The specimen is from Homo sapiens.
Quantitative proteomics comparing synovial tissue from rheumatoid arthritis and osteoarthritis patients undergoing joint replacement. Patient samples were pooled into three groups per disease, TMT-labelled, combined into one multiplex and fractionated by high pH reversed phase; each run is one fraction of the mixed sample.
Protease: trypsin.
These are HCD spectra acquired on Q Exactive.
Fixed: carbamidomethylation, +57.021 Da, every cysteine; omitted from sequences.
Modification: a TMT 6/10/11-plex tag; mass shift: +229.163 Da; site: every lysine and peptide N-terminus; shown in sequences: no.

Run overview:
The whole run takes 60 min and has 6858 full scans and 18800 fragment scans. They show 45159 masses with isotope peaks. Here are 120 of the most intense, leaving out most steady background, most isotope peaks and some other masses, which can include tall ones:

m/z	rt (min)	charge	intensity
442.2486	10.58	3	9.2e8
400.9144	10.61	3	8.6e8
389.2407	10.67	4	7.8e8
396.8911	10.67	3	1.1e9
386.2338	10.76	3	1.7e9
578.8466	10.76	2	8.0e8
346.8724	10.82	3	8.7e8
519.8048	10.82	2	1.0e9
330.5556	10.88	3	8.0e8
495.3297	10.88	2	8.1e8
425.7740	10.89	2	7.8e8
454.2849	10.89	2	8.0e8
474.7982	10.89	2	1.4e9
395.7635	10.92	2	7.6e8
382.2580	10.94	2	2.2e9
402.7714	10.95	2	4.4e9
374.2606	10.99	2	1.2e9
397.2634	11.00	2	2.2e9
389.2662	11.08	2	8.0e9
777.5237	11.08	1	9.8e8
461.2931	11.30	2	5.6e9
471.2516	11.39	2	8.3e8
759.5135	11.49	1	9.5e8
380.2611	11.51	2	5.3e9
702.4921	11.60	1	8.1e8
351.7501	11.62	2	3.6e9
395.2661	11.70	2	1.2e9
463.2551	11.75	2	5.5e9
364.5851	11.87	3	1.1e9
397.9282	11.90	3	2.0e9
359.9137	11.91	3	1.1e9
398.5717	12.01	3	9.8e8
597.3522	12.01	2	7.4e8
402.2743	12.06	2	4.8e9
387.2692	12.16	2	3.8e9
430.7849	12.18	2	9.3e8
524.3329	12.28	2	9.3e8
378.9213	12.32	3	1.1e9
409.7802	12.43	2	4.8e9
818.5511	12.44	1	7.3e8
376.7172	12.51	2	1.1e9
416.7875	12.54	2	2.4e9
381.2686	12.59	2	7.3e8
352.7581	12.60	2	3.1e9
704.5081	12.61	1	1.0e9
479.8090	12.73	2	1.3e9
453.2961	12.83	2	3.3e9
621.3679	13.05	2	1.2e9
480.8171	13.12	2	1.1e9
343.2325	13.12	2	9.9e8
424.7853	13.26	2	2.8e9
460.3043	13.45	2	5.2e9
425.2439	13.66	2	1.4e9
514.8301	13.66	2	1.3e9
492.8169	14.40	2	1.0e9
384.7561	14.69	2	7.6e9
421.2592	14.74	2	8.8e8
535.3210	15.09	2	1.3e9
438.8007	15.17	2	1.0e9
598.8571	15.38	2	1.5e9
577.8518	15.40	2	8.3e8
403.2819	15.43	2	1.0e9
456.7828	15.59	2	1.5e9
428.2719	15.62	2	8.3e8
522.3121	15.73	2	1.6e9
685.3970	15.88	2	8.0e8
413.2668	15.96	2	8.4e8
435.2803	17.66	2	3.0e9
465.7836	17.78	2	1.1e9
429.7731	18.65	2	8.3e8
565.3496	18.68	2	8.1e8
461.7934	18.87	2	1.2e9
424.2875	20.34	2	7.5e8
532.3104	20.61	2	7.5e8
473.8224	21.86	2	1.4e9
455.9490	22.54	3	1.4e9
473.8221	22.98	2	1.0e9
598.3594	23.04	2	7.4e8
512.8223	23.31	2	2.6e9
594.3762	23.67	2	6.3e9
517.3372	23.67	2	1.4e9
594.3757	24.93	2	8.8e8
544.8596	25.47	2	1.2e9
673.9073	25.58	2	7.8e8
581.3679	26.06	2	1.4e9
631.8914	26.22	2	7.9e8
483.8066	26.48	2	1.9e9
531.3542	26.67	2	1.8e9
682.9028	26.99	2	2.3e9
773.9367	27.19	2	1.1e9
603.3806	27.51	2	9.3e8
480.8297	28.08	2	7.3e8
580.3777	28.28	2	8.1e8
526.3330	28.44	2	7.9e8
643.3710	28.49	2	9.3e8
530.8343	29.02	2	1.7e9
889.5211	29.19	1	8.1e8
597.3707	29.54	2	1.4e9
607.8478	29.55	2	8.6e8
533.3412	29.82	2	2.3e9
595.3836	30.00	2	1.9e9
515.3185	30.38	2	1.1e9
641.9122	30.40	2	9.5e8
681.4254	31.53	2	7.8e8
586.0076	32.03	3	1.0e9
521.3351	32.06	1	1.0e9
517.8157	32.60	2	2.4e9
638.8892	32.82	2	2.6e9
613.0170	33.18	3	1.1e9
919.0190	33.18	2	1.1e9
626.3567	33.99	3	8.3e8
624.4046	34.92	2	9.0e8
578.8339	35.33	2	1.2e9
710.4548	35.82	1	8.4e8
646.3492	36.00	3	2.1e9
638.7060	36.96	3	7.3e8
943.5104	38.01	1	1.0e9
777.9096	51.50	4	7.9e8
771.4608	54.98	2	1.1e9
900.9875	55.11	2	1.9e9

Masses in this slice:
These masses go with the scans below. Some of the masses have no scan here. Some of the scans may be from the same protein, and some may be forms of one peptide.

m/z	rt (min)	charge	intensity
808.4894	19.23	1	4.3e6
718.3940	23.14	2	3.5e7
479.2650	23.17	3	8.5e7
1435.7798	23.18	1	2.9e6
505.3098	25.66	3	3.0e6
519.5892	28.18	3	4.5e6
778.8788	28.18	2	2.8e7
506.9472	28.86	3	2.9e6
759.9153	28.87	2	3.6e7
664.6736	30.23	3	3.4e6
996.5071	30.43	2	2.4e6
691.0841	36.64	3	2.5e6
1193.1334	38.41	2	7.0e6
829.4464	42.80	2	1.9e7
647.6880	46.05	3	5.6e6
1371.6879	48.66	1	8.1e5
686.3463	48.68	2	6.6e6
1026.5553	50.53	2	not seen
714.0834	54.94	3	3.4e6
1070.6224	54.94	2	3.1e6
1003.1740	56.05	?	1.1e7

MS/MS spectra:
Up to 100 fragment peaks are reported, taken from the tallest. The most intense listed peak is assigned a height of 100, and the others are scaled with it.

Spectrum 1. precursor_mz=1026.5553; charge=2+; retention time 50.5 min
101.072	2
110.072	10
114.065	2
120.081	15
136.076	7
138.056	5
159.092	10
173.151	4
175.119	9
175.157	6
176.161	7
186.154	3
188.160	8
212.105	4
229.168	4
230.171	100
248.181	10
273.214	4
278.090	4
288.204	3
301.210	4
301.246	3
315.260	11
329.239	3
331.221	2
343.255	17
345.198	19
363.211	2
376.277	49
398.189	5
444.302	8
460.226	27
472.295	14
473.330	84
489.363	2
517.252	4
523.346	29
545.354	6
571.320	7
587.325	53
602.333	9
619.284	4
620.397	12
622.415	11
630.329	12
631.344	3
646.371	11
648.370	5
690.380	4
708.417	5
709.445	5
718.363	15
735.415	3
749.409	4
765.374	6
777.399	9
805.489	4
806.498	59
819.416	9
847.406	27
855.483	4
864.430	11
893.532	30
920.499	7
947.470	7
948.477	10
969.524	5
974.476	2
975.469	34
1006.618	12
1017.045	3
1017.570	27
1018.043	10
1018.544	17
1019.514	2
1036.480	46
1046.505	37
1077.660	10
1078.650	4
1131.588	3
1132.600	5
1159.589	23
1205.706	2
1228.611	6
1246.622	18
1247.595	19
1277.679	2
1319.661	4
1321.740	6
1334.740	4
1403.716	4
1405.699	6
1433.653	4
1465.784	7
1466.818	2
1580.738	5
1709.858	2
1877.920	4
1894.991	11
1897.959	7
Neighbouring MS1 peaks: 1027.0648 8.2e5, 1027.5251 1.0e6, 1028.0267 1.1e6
Proposed sequence: LEDMEQALSPSVFK (0.90)
Protein: Plasma protease C1 inhibitor (SERPING1, P05155)
Assigned peaks: 101.072 is immonium Q | 120.081 is immonium F | 230.171 is tag ion | 315.260 is a1 | 343.255 is b1 | 376.277 is y1 | 444.302 is a2 | 472.295 is b2 | 523.346 is y2 | 587.325 is b3 | 622.415 is y3 | 709.445 is y4 | 718.363 is b4 | 806.498 is y5 | 819.416 is a5 | 847.406 is b5 | 893.532 is y6 | 947.470 is a6 | 975.469 is b6 | 1006.618 is y7 | 1018.043 is prec-17^2 | 1018.544 is prec-17^2+i | 1046.505 is b7 | 1077.660 is y8 | 1131.588 is a8 | 1159.589 is b8 | 1205.706 is y9 | 1228.611 is b9-18 | 1246.622 is b9 | 1465.784 is y11 | 1709.858 is y13

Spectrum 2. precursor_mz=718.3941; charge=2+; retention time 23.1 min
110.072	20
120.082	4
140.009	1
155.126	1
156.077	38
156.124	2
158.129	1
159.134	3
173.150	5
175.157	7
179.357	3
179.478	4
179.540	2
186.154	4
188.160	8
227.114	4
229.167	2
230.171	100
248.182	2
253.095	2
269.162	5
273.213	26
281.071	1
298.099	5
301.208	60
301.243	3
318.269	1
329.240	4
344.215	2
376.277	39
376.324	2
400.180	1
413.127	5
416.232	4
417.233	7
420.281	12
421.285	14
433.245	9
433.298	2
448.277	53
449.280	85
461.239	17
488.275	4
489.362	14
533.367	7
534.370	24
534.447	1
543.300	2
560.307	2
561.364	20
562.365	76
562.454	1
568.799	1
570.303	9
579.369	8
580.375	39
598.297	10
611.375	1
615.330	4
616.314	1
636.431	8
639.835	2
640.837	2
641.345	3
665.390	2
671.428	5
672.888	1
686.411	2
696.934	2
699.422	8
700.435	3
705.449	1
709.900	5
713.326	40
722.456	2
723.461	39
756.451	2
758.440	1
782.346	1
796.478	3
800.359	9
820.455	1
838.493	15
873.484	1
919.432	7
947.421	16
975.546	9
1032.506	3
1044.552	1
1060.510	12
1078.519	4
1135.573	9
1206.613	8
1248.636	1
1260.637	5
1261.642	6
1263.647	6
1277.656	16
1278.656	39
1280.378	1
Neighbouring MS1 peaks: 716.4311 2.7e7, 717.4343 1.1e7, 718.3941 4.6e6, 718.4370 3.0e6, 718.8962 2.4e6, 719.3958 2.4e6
Proposed sequence: ACHDSFLK (0.99)
Protein: Protein S100-A11 (S100A11, P31949)
Assigned peaks: 110.072 is immonium H | 120.082 is immonium F | 230.171 is tag ion | 273.213 is a1 | 301.208 is b1 | 376.277 is y1 | 413.127 is CHD internal | 433.245 is a2 | 461.239 is b2 | 488.275 is y6^2 | 489.362 is y2 | 570.303 is a3 | 598.297 is b3 | 636.431 is y3 | 705.449 is y4-18 | 713.326 is b4 | 723.461 is y4 | 782.346 is b5-18 | 800.359 is b5 | 838.493 is y5 | 919.432 is a6 | 947.421 is b6 | 975.546 is y6 | 1060.510 is b7 | 1135.573 is y7

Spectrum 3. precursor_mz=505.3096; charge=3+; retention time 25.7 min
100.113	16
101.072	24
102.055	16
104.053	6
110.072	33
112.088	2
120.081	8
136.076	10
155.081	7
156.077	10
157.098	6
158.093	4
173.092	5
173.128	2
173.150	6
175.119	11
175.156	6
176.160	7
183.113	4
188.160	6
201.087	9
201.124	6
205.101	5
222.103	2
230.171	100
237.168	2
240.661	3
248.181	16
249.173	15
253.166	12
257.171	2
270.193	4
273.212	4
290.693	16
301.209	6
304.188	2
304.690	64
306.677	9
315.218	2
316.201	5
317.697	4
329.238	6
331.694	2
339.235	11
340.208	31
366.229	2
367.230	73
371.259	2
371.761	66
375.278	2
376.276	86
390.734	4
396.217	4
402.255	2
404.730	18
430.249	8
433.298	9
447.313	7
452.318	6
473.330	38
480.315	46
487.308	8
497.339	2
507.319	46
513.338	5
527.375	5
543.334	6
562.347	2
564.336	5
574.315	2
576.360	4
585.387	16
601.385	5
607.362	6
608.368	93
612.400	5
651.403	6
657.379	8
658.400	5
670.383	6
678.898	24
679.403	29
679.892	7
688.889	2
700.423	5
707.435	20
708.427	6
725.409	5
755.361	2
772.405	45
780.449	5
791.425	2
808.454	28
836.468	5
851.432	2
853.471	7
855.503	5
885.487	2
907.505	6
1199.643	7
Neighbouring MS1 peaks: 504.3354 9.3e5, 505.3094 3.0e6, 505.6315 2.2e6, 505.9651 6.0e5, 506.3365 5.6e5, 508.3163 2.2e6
Proposed sequence: AELNDIRPK (0.99)
Protein: Dystrophin (DMD, P11532)
Assigned peaks: 102.055 is immonium E | 112.088 is immonium R-17 | 230.171 is tag ion | 237.168 is y2^2 | 273.212 is a1 | 301.209 is b1 | 315.218 is y3^2 | 371.761 is y4^2 | 376.276 is y1 | 402.255 is a2 | 430.249 is b2 | 473.330 is y2 | 543.334 is b3 | 607.362 is y8^2 | 612.400 is y3-17 | 657.379 is b4 | 772.405 is b5 | 885.487 is b6

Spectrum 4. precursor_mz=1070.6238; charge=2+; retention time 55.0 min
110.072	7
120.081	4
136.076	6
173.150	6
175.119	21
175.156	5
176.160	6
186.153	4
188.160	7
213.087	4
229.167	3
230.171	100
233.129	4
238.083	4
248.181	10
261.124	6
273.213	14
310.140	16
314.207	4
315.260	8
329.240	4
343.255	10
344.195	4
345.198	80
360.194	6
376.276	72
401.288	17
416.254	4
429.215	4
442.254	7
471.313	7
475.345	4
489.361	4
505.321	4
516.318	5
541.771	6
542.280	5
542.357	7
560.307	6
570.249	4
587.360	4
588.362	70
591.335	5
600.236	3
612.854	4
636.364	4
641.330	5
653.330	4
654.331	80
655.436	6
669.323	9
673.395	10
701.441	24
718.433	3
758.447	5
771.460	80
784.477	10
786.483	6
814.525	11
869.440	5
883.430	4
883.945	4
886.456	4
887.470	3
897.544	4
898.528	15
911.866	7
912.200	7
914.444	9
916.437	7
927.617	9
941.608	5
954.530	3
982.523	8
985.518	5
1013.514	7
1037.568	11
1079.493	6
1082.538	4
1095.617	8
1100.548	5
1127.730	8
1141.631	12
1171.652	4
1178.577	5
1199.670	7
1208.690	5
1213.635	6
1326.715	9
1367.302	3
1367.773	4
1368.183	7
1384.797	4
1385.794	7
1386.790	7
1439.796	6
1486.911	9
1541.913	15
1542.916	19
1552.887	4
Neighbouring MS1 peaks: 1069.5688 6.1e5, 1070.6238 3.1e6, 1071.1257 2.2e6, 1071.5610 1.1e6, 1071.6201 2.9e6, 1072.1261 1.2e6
Proposed sequence: DPPDPYVSLLLLPDK (0.99)
Protein: Extended synaptotagmin-1 (ESYT1, Q9BSJ8)
Assigned peaks: 136.076 is immonium Y | 230.171 is tag ion | 310.140 is PPD internal | 314.207 is SLL internal | 345.198 is b1 | 360.194 is PYV internal | 376.276 is y1 | 442.254 is b2 | 560.307 is PYVSL internal | 588.362 is y3 | 654.331 is b4 | 669.323 is PPDPYV internal | 673.395 is PYVSLL internal | 701.441 is y4 | 814.525 is y5 | 886.456 is a6 | 898.528 is y14^2 | 914.444 is b6 | 927.617 is y6 | 985.518 is a7 | 1013.514 is b7 | 1082.538 is b8-18 | 1100.548 is b8 | 1127.730 is y8 | 1213.635 is b9 | 1326.715 is b10 | 1439.796 is b11 | 1486.911 is y11 | 1552.887 is b12

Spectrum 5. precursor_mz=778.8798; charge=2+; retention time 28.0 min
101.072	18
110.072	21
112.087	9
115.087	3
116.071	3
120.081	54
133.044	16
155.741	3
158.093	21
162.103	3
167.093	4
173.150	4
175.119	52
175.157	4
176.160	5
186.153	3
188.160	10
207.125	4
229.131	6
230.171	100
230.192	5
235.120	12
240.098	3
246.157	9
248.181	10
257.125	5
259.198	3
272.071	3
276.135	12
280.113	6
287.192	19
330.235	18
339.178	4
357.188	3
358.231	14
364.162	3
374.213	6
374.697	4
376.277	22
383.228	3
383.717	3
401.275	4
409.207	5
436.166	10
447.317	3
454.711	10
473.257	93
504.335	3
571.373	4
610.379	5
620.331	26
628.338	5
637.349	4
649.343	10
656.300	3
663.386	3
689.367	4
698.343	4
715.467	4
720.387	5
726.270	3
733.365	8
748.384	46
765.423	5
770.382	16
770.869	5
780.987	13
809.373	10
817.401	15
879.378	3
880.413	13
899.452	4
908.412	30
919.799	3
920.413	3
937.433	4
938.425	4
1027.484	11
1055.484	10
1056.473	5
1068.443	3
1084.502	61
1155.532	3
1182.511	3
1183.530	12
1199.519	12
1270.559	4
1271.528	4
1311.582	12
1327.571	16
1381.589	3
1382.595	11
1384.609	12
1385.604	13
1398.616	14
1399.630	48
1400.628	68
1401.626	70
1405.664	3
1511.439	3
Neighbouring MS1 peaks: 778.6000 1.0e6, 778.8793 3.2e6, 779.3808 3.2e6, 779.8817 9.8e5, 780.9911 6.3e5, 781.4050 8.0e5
Proposed sequence: GADFQCFQQAR (0.99)
Protein: Collagen alpha-1(XVIII) chain (COL18A1, P39060)
Assigned peaks: 101.072 is immonium Q | 112.087 is immonium R-17 | 120.081 is immonium F | 133.044 is immonium C(cam) | 158.093 is y1-17 | 175.119 is y1 | 229.131 is y2-17 | 230.171 is tag ion | 246.157 is y2 | 257.125 is QQ internal | 259.198 is a1 | 276.135 is FQ internal | 287.192 is b1 | 330.235 is a2 | 357.188 is y3-17 | 358.231 is b2 | 374.213 is y3 | 436.166 is FQC internal | 473.257 is b3 | 620.331 is b4 | 649.343 is y5 | 720.387 is a5 | 748.384 is b5 | 809.373 is y6 | 908.412 is b6 | 920.413 is y7-17 | 937.433 is y7 | 1027.484 is a7 | 1055.484 is b7 | 1084.502 is y8 | 1182.511 is y9-17 | 1199.519 is y9 | 1270.559 is y10

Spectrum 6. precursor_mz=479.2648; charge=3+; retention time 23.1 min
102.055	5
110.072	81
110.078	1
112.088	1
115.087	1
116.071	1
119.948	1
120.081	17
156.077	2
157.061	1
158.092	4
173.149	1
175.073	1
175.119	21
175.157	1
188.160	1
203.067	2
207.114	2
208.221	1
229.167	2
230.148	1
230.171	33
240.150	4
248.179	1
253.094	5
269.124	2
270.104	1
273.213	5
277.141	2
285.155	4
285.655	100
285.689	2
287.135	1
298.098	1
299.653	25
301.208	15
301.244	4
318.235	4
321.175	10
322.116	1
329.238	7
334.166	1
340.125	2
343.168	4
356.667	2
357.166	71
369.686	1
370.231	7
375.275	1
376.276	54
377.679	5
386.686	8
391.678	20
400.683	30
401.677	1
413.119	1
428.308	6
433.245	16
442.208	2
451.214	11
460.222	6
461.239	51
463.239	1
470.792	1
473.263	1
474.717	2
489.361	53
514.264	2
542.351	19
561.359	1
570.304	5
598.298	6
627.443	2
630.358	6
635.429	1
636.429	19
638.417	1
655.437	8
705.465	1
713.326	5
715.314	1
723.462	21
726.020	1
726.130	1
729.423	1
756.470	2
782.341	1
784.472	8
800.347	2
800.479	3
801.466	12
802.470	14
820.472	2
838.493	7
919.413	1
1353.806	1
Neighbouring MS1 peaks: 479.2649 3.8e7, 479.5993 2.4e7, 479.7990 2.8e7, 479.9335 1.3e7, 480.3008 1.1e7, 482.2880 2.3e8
The same neutral mass as scan 2, in a different charge state and at about the same time. The peaks in common include that scan's b2, b3, b4, y1, y2, y3, y4 and y5.
Proposed sequence: ACHDSFLK (0.99)
Protein: Protein S100-A11 (S100A11, P31949)
Assigned peaks: 110.072 is immonium H | 120.081 is immonium F | 175.073 is DS-28 internal | 203.067 is DS internal | 230.171 is tag ion | 253.094 is HD internal | 270.104 is CH-28 internal | 273.213 is a1 | 298.098 is CH internal | 299.653 is b3^2 | 301.208 is b1 | 322.116 is HDS-18 internal | 340.125 is HDS internal | 357.166 is b4^2 | 376.276 is y1 | 391.678 is b5-18^2 | 400.683 is b5^2 | 433.245 is a2 | 461.239 is b2 | 473.263 is prec-18^3 | 489.361 is y2 | 570.304 is a3 | 598.298 is b3 | 636.429 is y3 | 713.326 is b4 | 723.462 is y4 | 782.341 is b5-18 | 820.472 is y5-18 | 838.493 is y5

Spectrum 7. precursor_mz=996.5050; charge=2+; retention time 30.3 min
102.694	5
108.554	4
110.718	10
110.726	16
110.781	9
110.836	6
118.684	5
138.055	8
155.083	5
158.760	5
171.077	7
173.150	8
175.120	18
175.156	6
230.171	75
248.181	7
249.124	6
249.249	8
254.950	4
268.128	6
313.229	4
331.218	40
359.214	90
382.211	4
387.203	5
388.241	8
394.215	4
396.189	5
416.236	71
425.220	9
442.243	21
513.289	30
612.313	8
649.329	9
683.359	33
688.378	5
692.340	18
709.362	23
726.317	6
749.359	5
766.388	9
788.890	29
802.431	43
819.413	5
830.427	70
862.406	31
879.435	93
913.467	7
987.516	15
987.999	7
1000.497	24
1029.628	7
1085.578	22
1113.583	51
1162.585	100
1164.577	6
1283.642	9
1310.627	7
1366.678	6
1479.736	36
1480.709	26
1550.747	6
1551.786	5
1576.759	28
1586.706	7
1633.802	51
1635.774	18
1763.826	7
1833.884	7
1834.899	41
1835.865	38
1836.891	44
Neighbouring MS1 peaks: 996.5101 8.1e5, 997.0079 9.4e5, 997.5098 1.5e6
Proposed sequence: EGPP(ox)GFP(ox)GLP(ox)GPP(ox)GPP(ox)GR (0.70) or another sequence or form (0.30)
Protein: Collagen alpha-1(XVIII) chain (COL18A1, P39060), if the peptide is right
Assigned peaks: 155.083 is GP internal | 171.077 is P(ox)G internal | 175.120 is y1 | 230.171 is tag ion | 268.128 is GPP(ox) internal | 331.218 is a1 | 359.214 is b1 | 388.241 is a2 | 416.236 is b2 | 425.220 is y4-17 | 442.243 is y4 | 513.289 is b3 | 612.313 is y6 | 683.359 is b5 | 692.340 is y7-17 | 709.362 is y7 | 749.359 is y8-17 | 766.388 is y8 | 788.890 is y16^2 | 802.431 is a6 | 830.427 is b6 | 862.406 is y9-17 | 879.435 is y9 | 987.999 is prec-17^2 | 1000.497 is b8 | 1113.583 is b9 | 1162.585 is y12 | 1283.642 is b11 | 1366.678 is y14 | 1479.736 is y15 | 1633.802 is y17

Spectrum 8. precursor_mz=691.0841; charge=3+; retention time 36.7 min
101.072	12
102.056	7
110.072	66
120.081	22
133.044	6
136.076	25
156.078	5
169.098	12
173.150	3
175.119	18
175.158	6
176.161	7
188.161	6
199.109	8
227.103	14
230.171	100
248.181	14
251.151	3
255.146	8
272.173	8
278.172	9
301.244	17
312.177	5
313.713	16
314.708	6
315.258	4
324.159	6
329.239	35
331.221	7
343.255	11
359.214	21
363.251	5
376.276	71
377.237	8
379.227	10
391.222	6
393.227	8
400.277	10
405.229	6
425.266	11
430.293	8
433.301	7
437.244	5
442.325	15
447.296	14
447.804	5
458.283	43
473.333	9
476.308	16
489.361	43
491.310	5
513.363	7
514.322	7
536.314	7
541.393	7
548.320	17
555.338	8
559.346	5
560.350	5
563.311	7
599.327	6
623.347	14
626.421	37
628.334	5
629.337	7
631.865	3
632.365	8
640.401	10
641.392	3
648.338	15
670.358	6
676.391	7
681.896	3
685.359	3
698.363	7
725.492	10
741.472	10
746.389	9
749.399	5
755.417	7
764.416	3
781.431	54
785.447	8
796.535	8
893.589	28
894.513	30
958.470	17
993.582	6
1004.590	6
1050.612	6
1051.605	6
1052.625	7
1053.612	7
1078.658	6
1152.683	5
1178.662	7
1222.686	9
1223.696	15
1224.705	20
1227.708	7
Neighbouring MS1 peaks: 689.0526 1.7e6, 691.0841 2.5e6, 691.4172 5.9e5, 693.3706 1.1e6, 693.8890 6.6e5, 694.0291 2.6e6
Proposed sequence: EVPPELVGQPAVHLK (0.99)
Protein: Calpain-1 catalytic subunit (CAPN1, P07384)
Assigned peaks: 101.072 is immonium Q | 102.056 is immonium E | 110.072 is immonium H | 230.171 is tag ion | 313.713 is y3^2 | 324.159 is PPE internal | 331.221 is a1 | 359.214 is b1 | 363.251 is y4^2 | 376.276 is y1 | 405.229 is PAVH internal | 430.293 is a2 | 437.244 is PPEL internal | 447.296 is y6^2 | 458.283 is b2 | 489.361 is y2 | 536.314 is PPELV internal | 555.338 is b3 | 626.421 is y3 | 725.492 is y4 | 781.431 is b5 | 796.535 is y5 | 893.589 is y6 | 894.513 is b6 | 993.582 is b7 | 1050.612 is b8 | 1078.658 is y8 | 1178.662 is b9

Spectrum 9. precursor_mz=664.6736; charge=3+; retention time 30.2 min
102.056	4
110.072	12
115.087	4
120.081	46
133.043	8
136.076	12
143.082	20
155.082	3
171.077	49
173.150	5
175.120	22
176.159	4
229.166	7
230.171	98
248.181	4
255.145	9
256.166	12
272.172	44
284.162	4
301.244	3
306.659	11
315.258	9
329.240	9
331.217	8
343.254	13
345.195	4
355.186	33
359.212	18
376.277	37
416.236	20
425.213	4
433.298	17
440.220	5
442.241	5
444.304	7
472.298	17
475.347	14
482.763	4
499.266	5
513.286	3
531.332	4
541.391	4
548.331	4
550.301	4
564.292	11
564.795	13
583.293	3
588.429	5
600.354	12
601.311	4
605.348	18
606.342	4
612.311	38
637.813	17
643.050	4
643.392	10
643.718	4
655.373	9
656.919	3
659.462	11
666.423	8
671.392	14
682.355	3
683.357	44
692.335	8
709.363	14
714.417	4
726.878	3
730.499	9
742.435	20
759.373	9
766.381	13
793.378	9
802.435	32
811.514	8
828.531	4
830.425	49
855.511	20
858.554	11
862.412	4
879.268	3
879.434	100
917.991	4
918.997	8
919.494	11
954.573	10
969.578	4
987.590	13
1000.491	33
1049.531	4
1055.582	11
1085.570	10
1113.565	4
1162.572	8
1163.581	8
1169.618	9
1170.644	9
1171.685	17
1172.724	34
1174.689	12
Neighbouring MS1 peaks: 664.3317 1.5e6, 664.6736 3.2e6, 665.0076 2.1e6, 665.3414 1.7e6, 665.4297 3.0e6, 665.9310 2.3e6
Proposed sequence: EGPP(ox)GFP(ox)GLP(ox)GPP(ox)GPP(ox)GR (0.70) or another sequence or form (0.30)
Protein: Collagen alpha-1(XVIII) chain (COL18A1, P39060), if the peptide is right
Assigned peaks: 102.056 is immonium E | 120.081 is immonium F | 175.120 is y1 | 230.171 is tag ion | 284.162 is P(ox)GL internal | 306.659 is y6^2 | 331.217 is a1 | 355.186 is y7^2 | 359.212 is b1 | 416.236 is b2 | 425.213 is y4-17 | 440.220 is y9^2 | 442.241 is y4 | 499.266 is y5 | 513.286 is b3 | 612.311 is y6 | 683.357 is b5 | 692.335 is y7-17 | 709.363 is y7 | 766.381 is y8 | 802.435 is a6 | 830.425 is b6 | 862.412 is y9-17 | 879.434 is y9 | 1000.491 is b8 | 1049.531 is y11 | 1113.565 is b9 | 1162.572 is y12 | 1163.581 is y12+i

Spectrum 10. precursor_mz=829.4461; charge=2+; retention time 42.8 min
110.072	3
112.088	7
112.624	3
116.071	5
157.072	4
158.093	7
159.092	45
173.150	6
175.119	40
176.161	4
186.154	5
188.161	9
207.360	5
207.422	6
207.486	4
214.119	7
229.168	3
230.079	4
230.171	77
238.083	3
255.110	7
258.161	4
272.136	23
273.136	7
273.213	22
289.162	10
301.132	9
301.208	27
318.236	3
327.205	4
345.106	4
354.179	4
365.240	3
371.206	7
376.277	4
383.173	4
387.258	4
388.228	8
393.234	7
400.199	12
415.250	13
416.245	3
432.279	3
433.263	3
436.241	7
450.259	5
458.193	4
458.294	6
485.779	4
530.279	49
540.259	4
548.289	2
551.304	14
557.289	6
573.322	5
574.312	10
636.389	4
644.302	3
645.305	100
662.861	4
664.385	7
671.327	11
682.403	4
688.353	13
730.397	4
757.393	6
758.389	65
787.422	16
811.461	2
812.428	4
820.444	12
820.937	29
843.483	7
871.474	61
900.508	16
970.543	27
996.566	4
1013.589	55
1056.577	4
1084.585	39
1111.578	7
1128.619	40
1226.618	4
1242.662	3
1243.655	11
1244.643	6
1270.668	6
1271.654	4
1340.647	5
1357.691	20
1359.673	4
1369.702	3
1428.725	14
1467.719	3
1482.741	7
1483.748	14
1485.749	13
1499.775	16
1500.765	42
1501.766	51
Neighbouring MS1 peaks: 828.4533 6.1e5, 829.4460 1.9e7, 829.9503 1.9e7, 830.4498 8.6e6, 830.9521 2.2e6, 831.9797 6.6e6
Proposed sequence: ANDDIIVNWVNR (0.99)
Protein: Plastin-3 (PLS3, P13797)
Assigned peaks: 112.088 is immonium R-17 | 158.093 is y1-17 | 159.092 is immonium W | 175.119 is y1 | 214.119 is VN internal | 230.079 is ND internal | 230.171 is tag ion | 272.136 is y2-17 | 273.136 is NW-28 internal | 273.213 is a1 | 289.162 is y2 | 301.132 is NW internal | 301.208 is b1 | 327.205 is IVN internal | 345.106 is NDD internal | 371.206 is y3-17 | 387.258 is a2 | 388.228 is y3 | 400.199 is VNW internal | 415.250 is b2 | 530.279 is b3 | 557.289 is y4-17 | 574.312 is y4 | 645.305 is b4 | 671.327 is y5-17 | 688.353 is y5 | 730.397 is a5 | 758.389 is b5 | 787.422 is y6 | 820.444 is prec-18^2 | 820.937 is prec-17^2 | 843.483 is a6 | 871.474 is b6 | 900.508 is y7 | 970.543 is b7 | 996.566 is y8-17 | 1013.589 is y8 | 1084.585 is b8 | 1128.619 is y9 | 1226.618 is y10-17 | 1242.662 is a9 | 1243.655 is y10 | 1270.668 is b9 | 1357.691 is y11

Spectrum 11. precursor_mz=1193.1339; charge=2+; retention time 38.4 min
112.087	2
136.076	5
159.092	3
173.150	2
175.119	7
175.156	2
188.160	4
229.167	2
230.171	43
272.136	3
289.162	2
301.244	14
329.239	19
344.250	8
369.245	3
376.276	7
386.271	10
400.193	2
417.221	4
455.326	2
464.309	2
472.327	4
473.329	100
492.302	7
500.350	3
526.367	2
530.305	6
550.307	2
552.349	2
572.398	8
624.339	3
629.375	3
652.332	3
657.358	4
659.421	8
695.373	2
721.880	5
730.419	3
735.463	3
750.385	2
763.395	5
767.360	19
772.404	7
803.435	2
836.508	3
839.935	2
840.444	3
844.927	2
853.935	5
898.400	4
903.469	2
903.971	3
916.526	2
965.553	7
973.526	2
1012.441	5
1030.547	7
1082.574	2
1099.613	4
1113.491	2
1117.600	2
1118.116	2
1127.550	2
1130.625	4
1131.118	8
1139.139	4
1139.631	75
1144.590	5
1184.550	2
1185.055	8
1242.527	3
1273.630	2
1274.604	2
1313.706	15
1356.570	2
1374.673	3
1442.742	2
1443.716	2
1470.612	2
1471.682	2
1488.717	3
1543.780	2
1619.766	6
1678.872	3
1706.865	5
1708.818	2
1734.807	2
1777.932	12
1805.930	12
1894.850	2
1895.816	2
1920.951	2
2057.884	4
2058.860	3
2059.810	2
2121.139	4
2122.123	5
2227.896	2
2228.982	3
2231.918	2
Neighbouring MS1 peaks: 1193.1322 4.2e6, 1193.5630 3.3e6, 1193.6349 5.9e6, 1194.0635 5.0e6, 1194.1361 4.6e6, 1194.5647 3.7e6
Proposed sequence: unassigned

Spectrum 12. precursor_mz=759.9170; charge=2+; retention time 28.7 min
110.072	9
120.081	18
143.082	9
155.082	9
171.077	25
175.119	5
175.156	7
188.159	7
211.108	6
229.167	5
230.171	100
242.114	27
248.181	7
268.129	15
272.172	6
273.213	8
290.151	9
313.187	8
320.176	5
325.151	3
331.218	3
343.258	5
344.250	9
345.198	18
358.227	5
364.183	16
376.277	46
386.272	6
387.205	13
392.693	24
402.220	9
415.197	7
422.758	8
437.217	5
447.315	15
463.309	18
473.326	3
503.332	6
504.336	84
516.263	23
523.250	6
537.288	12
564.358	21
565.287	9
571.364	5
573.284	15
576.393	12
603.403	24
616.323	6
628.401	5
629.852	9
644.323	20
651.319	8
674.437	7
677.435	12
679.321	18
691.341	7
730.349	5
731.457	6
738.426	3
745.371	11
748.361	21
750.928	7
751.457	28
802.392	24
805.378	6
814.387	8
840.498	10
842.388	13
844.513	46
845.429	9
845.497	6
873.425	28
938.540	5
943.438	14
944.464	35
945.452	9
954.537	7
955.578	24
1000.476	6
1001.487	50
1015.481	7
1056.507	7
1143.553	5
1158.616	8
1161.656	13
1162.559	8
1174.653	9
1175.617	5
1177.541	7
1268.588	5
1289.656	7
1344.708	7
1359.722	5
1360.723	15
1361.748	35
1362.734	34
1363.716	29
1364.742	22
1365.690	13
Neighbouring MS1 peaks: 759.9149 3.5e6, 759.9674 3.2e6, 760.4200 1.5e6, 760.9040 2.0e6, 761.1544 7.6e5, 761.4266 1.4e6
Proposed sequence: DGYNYTLSK (0.99)
Protein: Protein S100-A11 (S100A11, P31949)
Assigned peaks: 230.171 is tag ion | 345.198 is b1 | 376.277 is y1 | 402.220 is b2 | 463.309 is y2 | 537.288 is a3 | 565.287 is b3 | 576.393 is y3 | 677.435 is y4 | 679.321 is b4 | 840.498 is y5 | 842.388 is b5 | 943.438 is b6 | 954.537 is y6 | 1056.507 is b7 | 1143.553 is b8

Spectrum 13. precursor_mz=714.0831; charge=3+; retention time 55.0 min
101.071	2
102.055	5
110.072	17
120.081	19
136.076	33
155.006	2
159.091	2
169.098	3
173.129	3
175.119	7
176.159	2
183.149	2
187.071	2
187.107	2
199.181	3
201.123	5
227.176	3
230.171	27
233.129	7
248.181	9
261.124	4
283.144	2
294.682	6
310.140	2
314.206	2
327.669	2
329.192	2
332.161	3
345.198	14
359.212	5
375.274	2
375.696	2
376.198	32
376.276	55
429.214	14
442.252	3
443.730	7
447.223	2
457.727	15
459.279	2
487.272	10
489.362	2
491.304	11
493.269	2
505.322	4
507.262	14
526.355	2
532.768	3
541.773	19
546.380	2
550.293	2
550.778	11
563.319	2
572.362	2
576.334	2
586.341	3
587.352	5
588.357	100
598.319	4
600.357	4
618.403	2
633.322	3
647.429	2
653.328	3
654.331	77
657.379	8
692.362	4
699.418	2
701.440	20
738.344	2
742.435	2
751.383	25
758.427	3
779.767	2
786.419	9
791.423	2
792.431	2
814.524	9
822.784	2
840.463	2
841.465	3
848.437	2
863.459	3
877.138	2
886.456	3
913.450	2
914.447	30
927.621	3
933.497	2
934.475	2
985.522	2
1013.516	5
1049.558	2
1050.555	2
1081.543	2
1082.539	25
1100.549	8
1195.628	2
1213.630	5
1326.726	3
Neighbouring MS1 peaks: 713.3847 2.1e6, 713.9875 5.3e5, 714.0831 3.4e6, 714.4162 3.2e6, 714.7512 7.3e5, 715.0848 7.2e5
The same neutral mass as scan 4, in a different charge state and at about the same time. Recurring here: that scan's b7, b8, b9, b10, y1, y3, y4 and y5.
Proposed sequence: DPPDPYVSLLLLPDK (0.99)
Protein: Extended synaptotagmin-1 (ESYT1, Q9BSJ8)
Assigned peaks: 136.076 is immonium Y | 169.098 is VS-18 internal | 173.129 is SL-28 internal | 187.107 is VS internal | 199.181 is LL-28 internal | 201.123 is SL internal | 227.176 is LL internal | 230.171 is tag ion | 233.129 is PY-28 internal | 261.124 is PY internal | 294.682 is y3^2 | 310.140 is PPD internal | 314.206 is SLL internal | 345.198 is b1 | 376.276 is y1 | 442.252 is b2 | 447.223 is PYVS internal | 491.304 is y2 | 588.357 is y3 | 654.331 is b4 | 701.440 is y4 | 751.383 is b5 | 814.524 is y5 | 886.456 is a6 | 914.447 is b6 | 985.522 is a7 | 1013.516 is b7 | 1082.539 is b8-18 | 1100.549 is b8 | 1195.628 is b9-18 | 1213.630 is b9 | 1326.726 is b10
Probable second peptide in the scan: QM(ox)QLENVSVALEFLDR (3+, m/z 713.04): 175.119 is y1 | 633.322 is b3 | 792.431 is y6 | 863.459 is y7 | 1049.558 is y9

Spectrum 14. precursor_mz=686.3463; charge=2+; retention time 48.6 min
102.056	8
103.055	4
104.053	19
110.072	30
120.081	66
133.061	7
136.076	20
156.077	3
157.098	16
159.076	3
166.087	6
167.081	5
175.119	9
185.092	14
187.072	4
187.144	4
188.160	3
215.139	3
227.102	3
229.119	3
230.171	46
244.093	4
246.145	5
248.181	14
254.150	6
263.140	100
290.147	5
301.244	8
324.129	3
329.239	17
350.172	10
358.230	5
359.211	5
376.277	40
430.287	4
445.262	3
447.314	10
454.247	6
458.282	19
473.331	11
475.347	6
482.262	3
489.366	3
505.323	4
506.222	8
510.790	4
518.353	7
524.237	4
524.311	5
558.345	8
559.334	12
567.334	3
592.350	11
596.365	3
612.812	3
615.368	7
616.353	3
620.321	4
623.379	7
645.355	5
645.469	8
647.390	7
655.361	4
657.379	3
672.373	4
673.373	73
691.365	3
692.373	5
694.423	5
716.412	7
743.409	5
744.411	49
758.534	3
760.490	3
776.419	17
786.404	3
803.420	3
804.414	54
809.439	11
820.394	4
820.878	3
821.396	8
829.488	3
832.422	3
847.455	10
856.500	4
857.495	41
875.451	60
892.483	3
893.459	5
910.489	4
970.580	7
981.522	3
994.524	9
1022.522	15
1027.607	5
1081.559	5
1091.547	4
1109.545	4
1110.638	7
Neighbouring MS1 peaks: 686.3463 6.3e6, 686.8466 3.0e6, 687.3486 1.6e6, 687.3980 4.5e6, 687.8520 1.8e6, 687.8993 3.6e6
Proposed sequence: VETNMAFSPF (0.99)
Protein: Plasma protease C1 inhibitor (SERPING1, P05155)
Assigned peaks: 102.056 is immonium E | 104.053 is immonium M | 120.081 is immonium F | 157.098 is SP-28 internal | 166.087 is y1 | 167.081 is SP-18 internal | 185.092 is SP internal | 230.171 is tag ion | 263.140 is y2 | 301.244 is a1 | 329.239 is b1 | 350.172 is y3 | 430.287 is a2 | 458.282 is b2 | 559.334 is b3 | 655.361 is b4-18 | 673.373 is b4 | 776.419 is a5 | 786.404 is b5-18 | 804.414 is b5 | 847.455 is a6 | 875.451 is b6 | 994.524 is a7 | 1022.522 is b7 | 1081.559 is a8 | 1091.547 is b8-18 | 1109.545 is b8

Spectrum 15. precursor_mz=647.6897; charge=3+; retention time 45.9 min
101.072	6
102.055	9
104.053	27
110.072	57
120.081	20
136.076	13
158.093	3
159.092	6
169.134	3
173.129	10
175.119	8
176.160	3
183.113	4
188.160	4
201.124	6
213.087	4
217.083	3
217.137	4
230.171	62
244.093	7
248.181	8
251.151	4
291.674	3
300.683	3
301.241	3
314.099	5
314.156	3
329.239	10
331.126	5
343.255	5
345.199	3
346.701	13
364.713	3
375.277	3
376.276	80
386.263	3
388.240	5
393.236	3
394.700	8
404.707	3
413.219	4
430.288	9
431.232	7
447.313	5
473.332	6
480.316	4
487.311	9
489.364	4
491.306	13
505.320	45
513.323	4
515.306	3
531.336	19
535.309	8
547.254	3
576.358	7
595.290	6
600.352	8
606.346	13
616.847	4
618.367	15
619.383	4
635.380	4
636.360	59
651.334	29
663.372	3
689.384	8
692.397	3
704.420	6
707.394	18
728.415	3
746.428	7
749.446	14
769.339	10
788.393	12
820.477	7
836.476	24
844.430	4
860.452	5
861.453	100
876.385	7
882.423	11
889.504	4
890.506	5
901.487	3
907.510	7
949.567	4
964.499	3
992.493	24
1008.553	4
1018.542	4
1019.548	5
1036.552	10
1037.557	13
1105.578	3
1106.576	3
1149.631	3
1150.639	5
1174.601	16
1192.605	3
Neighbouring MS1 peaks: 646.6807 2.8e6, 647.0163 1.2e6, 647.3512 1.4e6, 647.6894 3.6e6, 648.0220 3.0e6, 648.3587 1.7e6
Proposed sequence: VTTSQDMLSIMEK (0.99)
Protein: Plasma protease C1 inhibitor (SERPING1, P05155)
Assigned peaks: 101.072 is immonium Q | 102.055 is immonium E | 104.053 is immonium M | 173.129 is LS-28 internal | 183.113 is LS-18 internal | 201.124 is LS internal | 230.171 is tag ion | 244.093 is QD internal | 301.241 is a1 | 329.239 is b1 | 331.126 is SQD internal | 376.276 is y1 | 430.288 is b2 | 487.311 is y2-18 | 505.320 is y2 | 513.323 is b3-18 | 531.336 is b3 | 600.352 is b4-18 | 618.367 is b4 | 636.360 is y3 | 728.415 is b5-18 | 746.428 is b5 | 749.446 is y4 | 836.476 is y5 | 844.430 is b6-17 | 861.453 is b6 | 949.567 is y6 | 964.499 is a7 | 992.493 is b7 | 1105.578 is b8 | 1106.576 is b8+i | 1174.601 is b9-18 | 1192.605 is b9
Probable second peptide in the scan: GTFATLSELHCDK (3+, m/z 646.35): 388.240 is b2 | 491.306 is y2 | 535.309 is b3 | 606.346 is b4 | 651.334 is y3 | 707.394 is b5 | 788.393 is y4 | 820.477 is b6 | 907.510 is b7 | 1036.552 is b8 | 1149.631 is b9

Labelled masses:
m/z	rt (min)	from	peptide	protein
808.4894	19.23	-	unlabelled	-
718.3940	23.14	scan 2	ACHDSFLK	S100A11
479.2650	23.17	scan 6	ACHDSFLK	S100A11
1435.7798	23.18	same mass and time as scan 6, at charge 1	ACHDSFLK	S100A11
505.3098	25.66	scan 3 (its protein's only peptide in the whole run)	AELNDIRPK	DMD (rests on one peptide)
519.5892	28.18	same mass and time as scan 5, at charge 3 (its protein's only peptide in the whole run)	GADFQCFQQAR	COL18A1 (rests on one peptide)
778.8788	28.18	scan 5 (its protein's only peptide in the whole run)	GADFQCFQQAR	COL18A1 (rests on one peptide)
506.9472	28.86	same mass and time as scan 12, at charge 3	DGYNYTLSK	S100A11
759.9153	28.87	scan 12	DGYNYTLSK	S100A11
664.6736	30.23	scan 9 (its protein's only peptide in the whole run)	EGPP(ox)GFP(ox)GLP(ox)GPP(ox)GPP(ox)GR (uncertain)	COL18A1, if the peptide is right (rests on one peptide)
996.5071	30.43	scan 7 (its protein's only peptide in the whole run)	EGPP(ox)GFP(ox)GLP(ox)GPP(ox)GPP(ox)GR (uncertain)	COL18A1, if the peptide is right (rests on one peptide)
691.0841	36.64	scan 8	EVPPELVGQPAVHLK	CAPN1
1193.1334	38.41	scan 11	unlabelled	-
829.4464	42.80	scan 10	ANDDIIVNWVNR	PLS3
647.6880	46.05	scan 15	VTTSQDMLSIMEK	SERPING1
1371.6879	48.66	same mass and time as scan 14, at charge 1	VETNMAFSPF	SERPING1
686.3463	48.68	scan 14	VETNMAFSPF	SERPING1
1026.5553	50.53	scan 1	LEDMEQALSPSVFK	SERPING1
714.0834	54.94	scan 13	DPPDPYVSLLLLPDK	ESYT1
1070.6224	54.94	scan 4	DPPDPYVSLLLLPDK	ESYT1
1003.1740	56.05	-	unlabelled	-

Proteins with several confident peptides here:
- Scans 1, 14 and 15: 3 peptides of Plasma protease C1 inhibitor (SERPING1, P05155). These scans cover residues 163-172, 367-380 and 403-415 of its 500 residues.
- Scans 2, 6 and 12: 2 peptides of Protein S100-A11 (S100A11, P31949). These scans cover residues 28-36 and 90-97 of its 105 residues.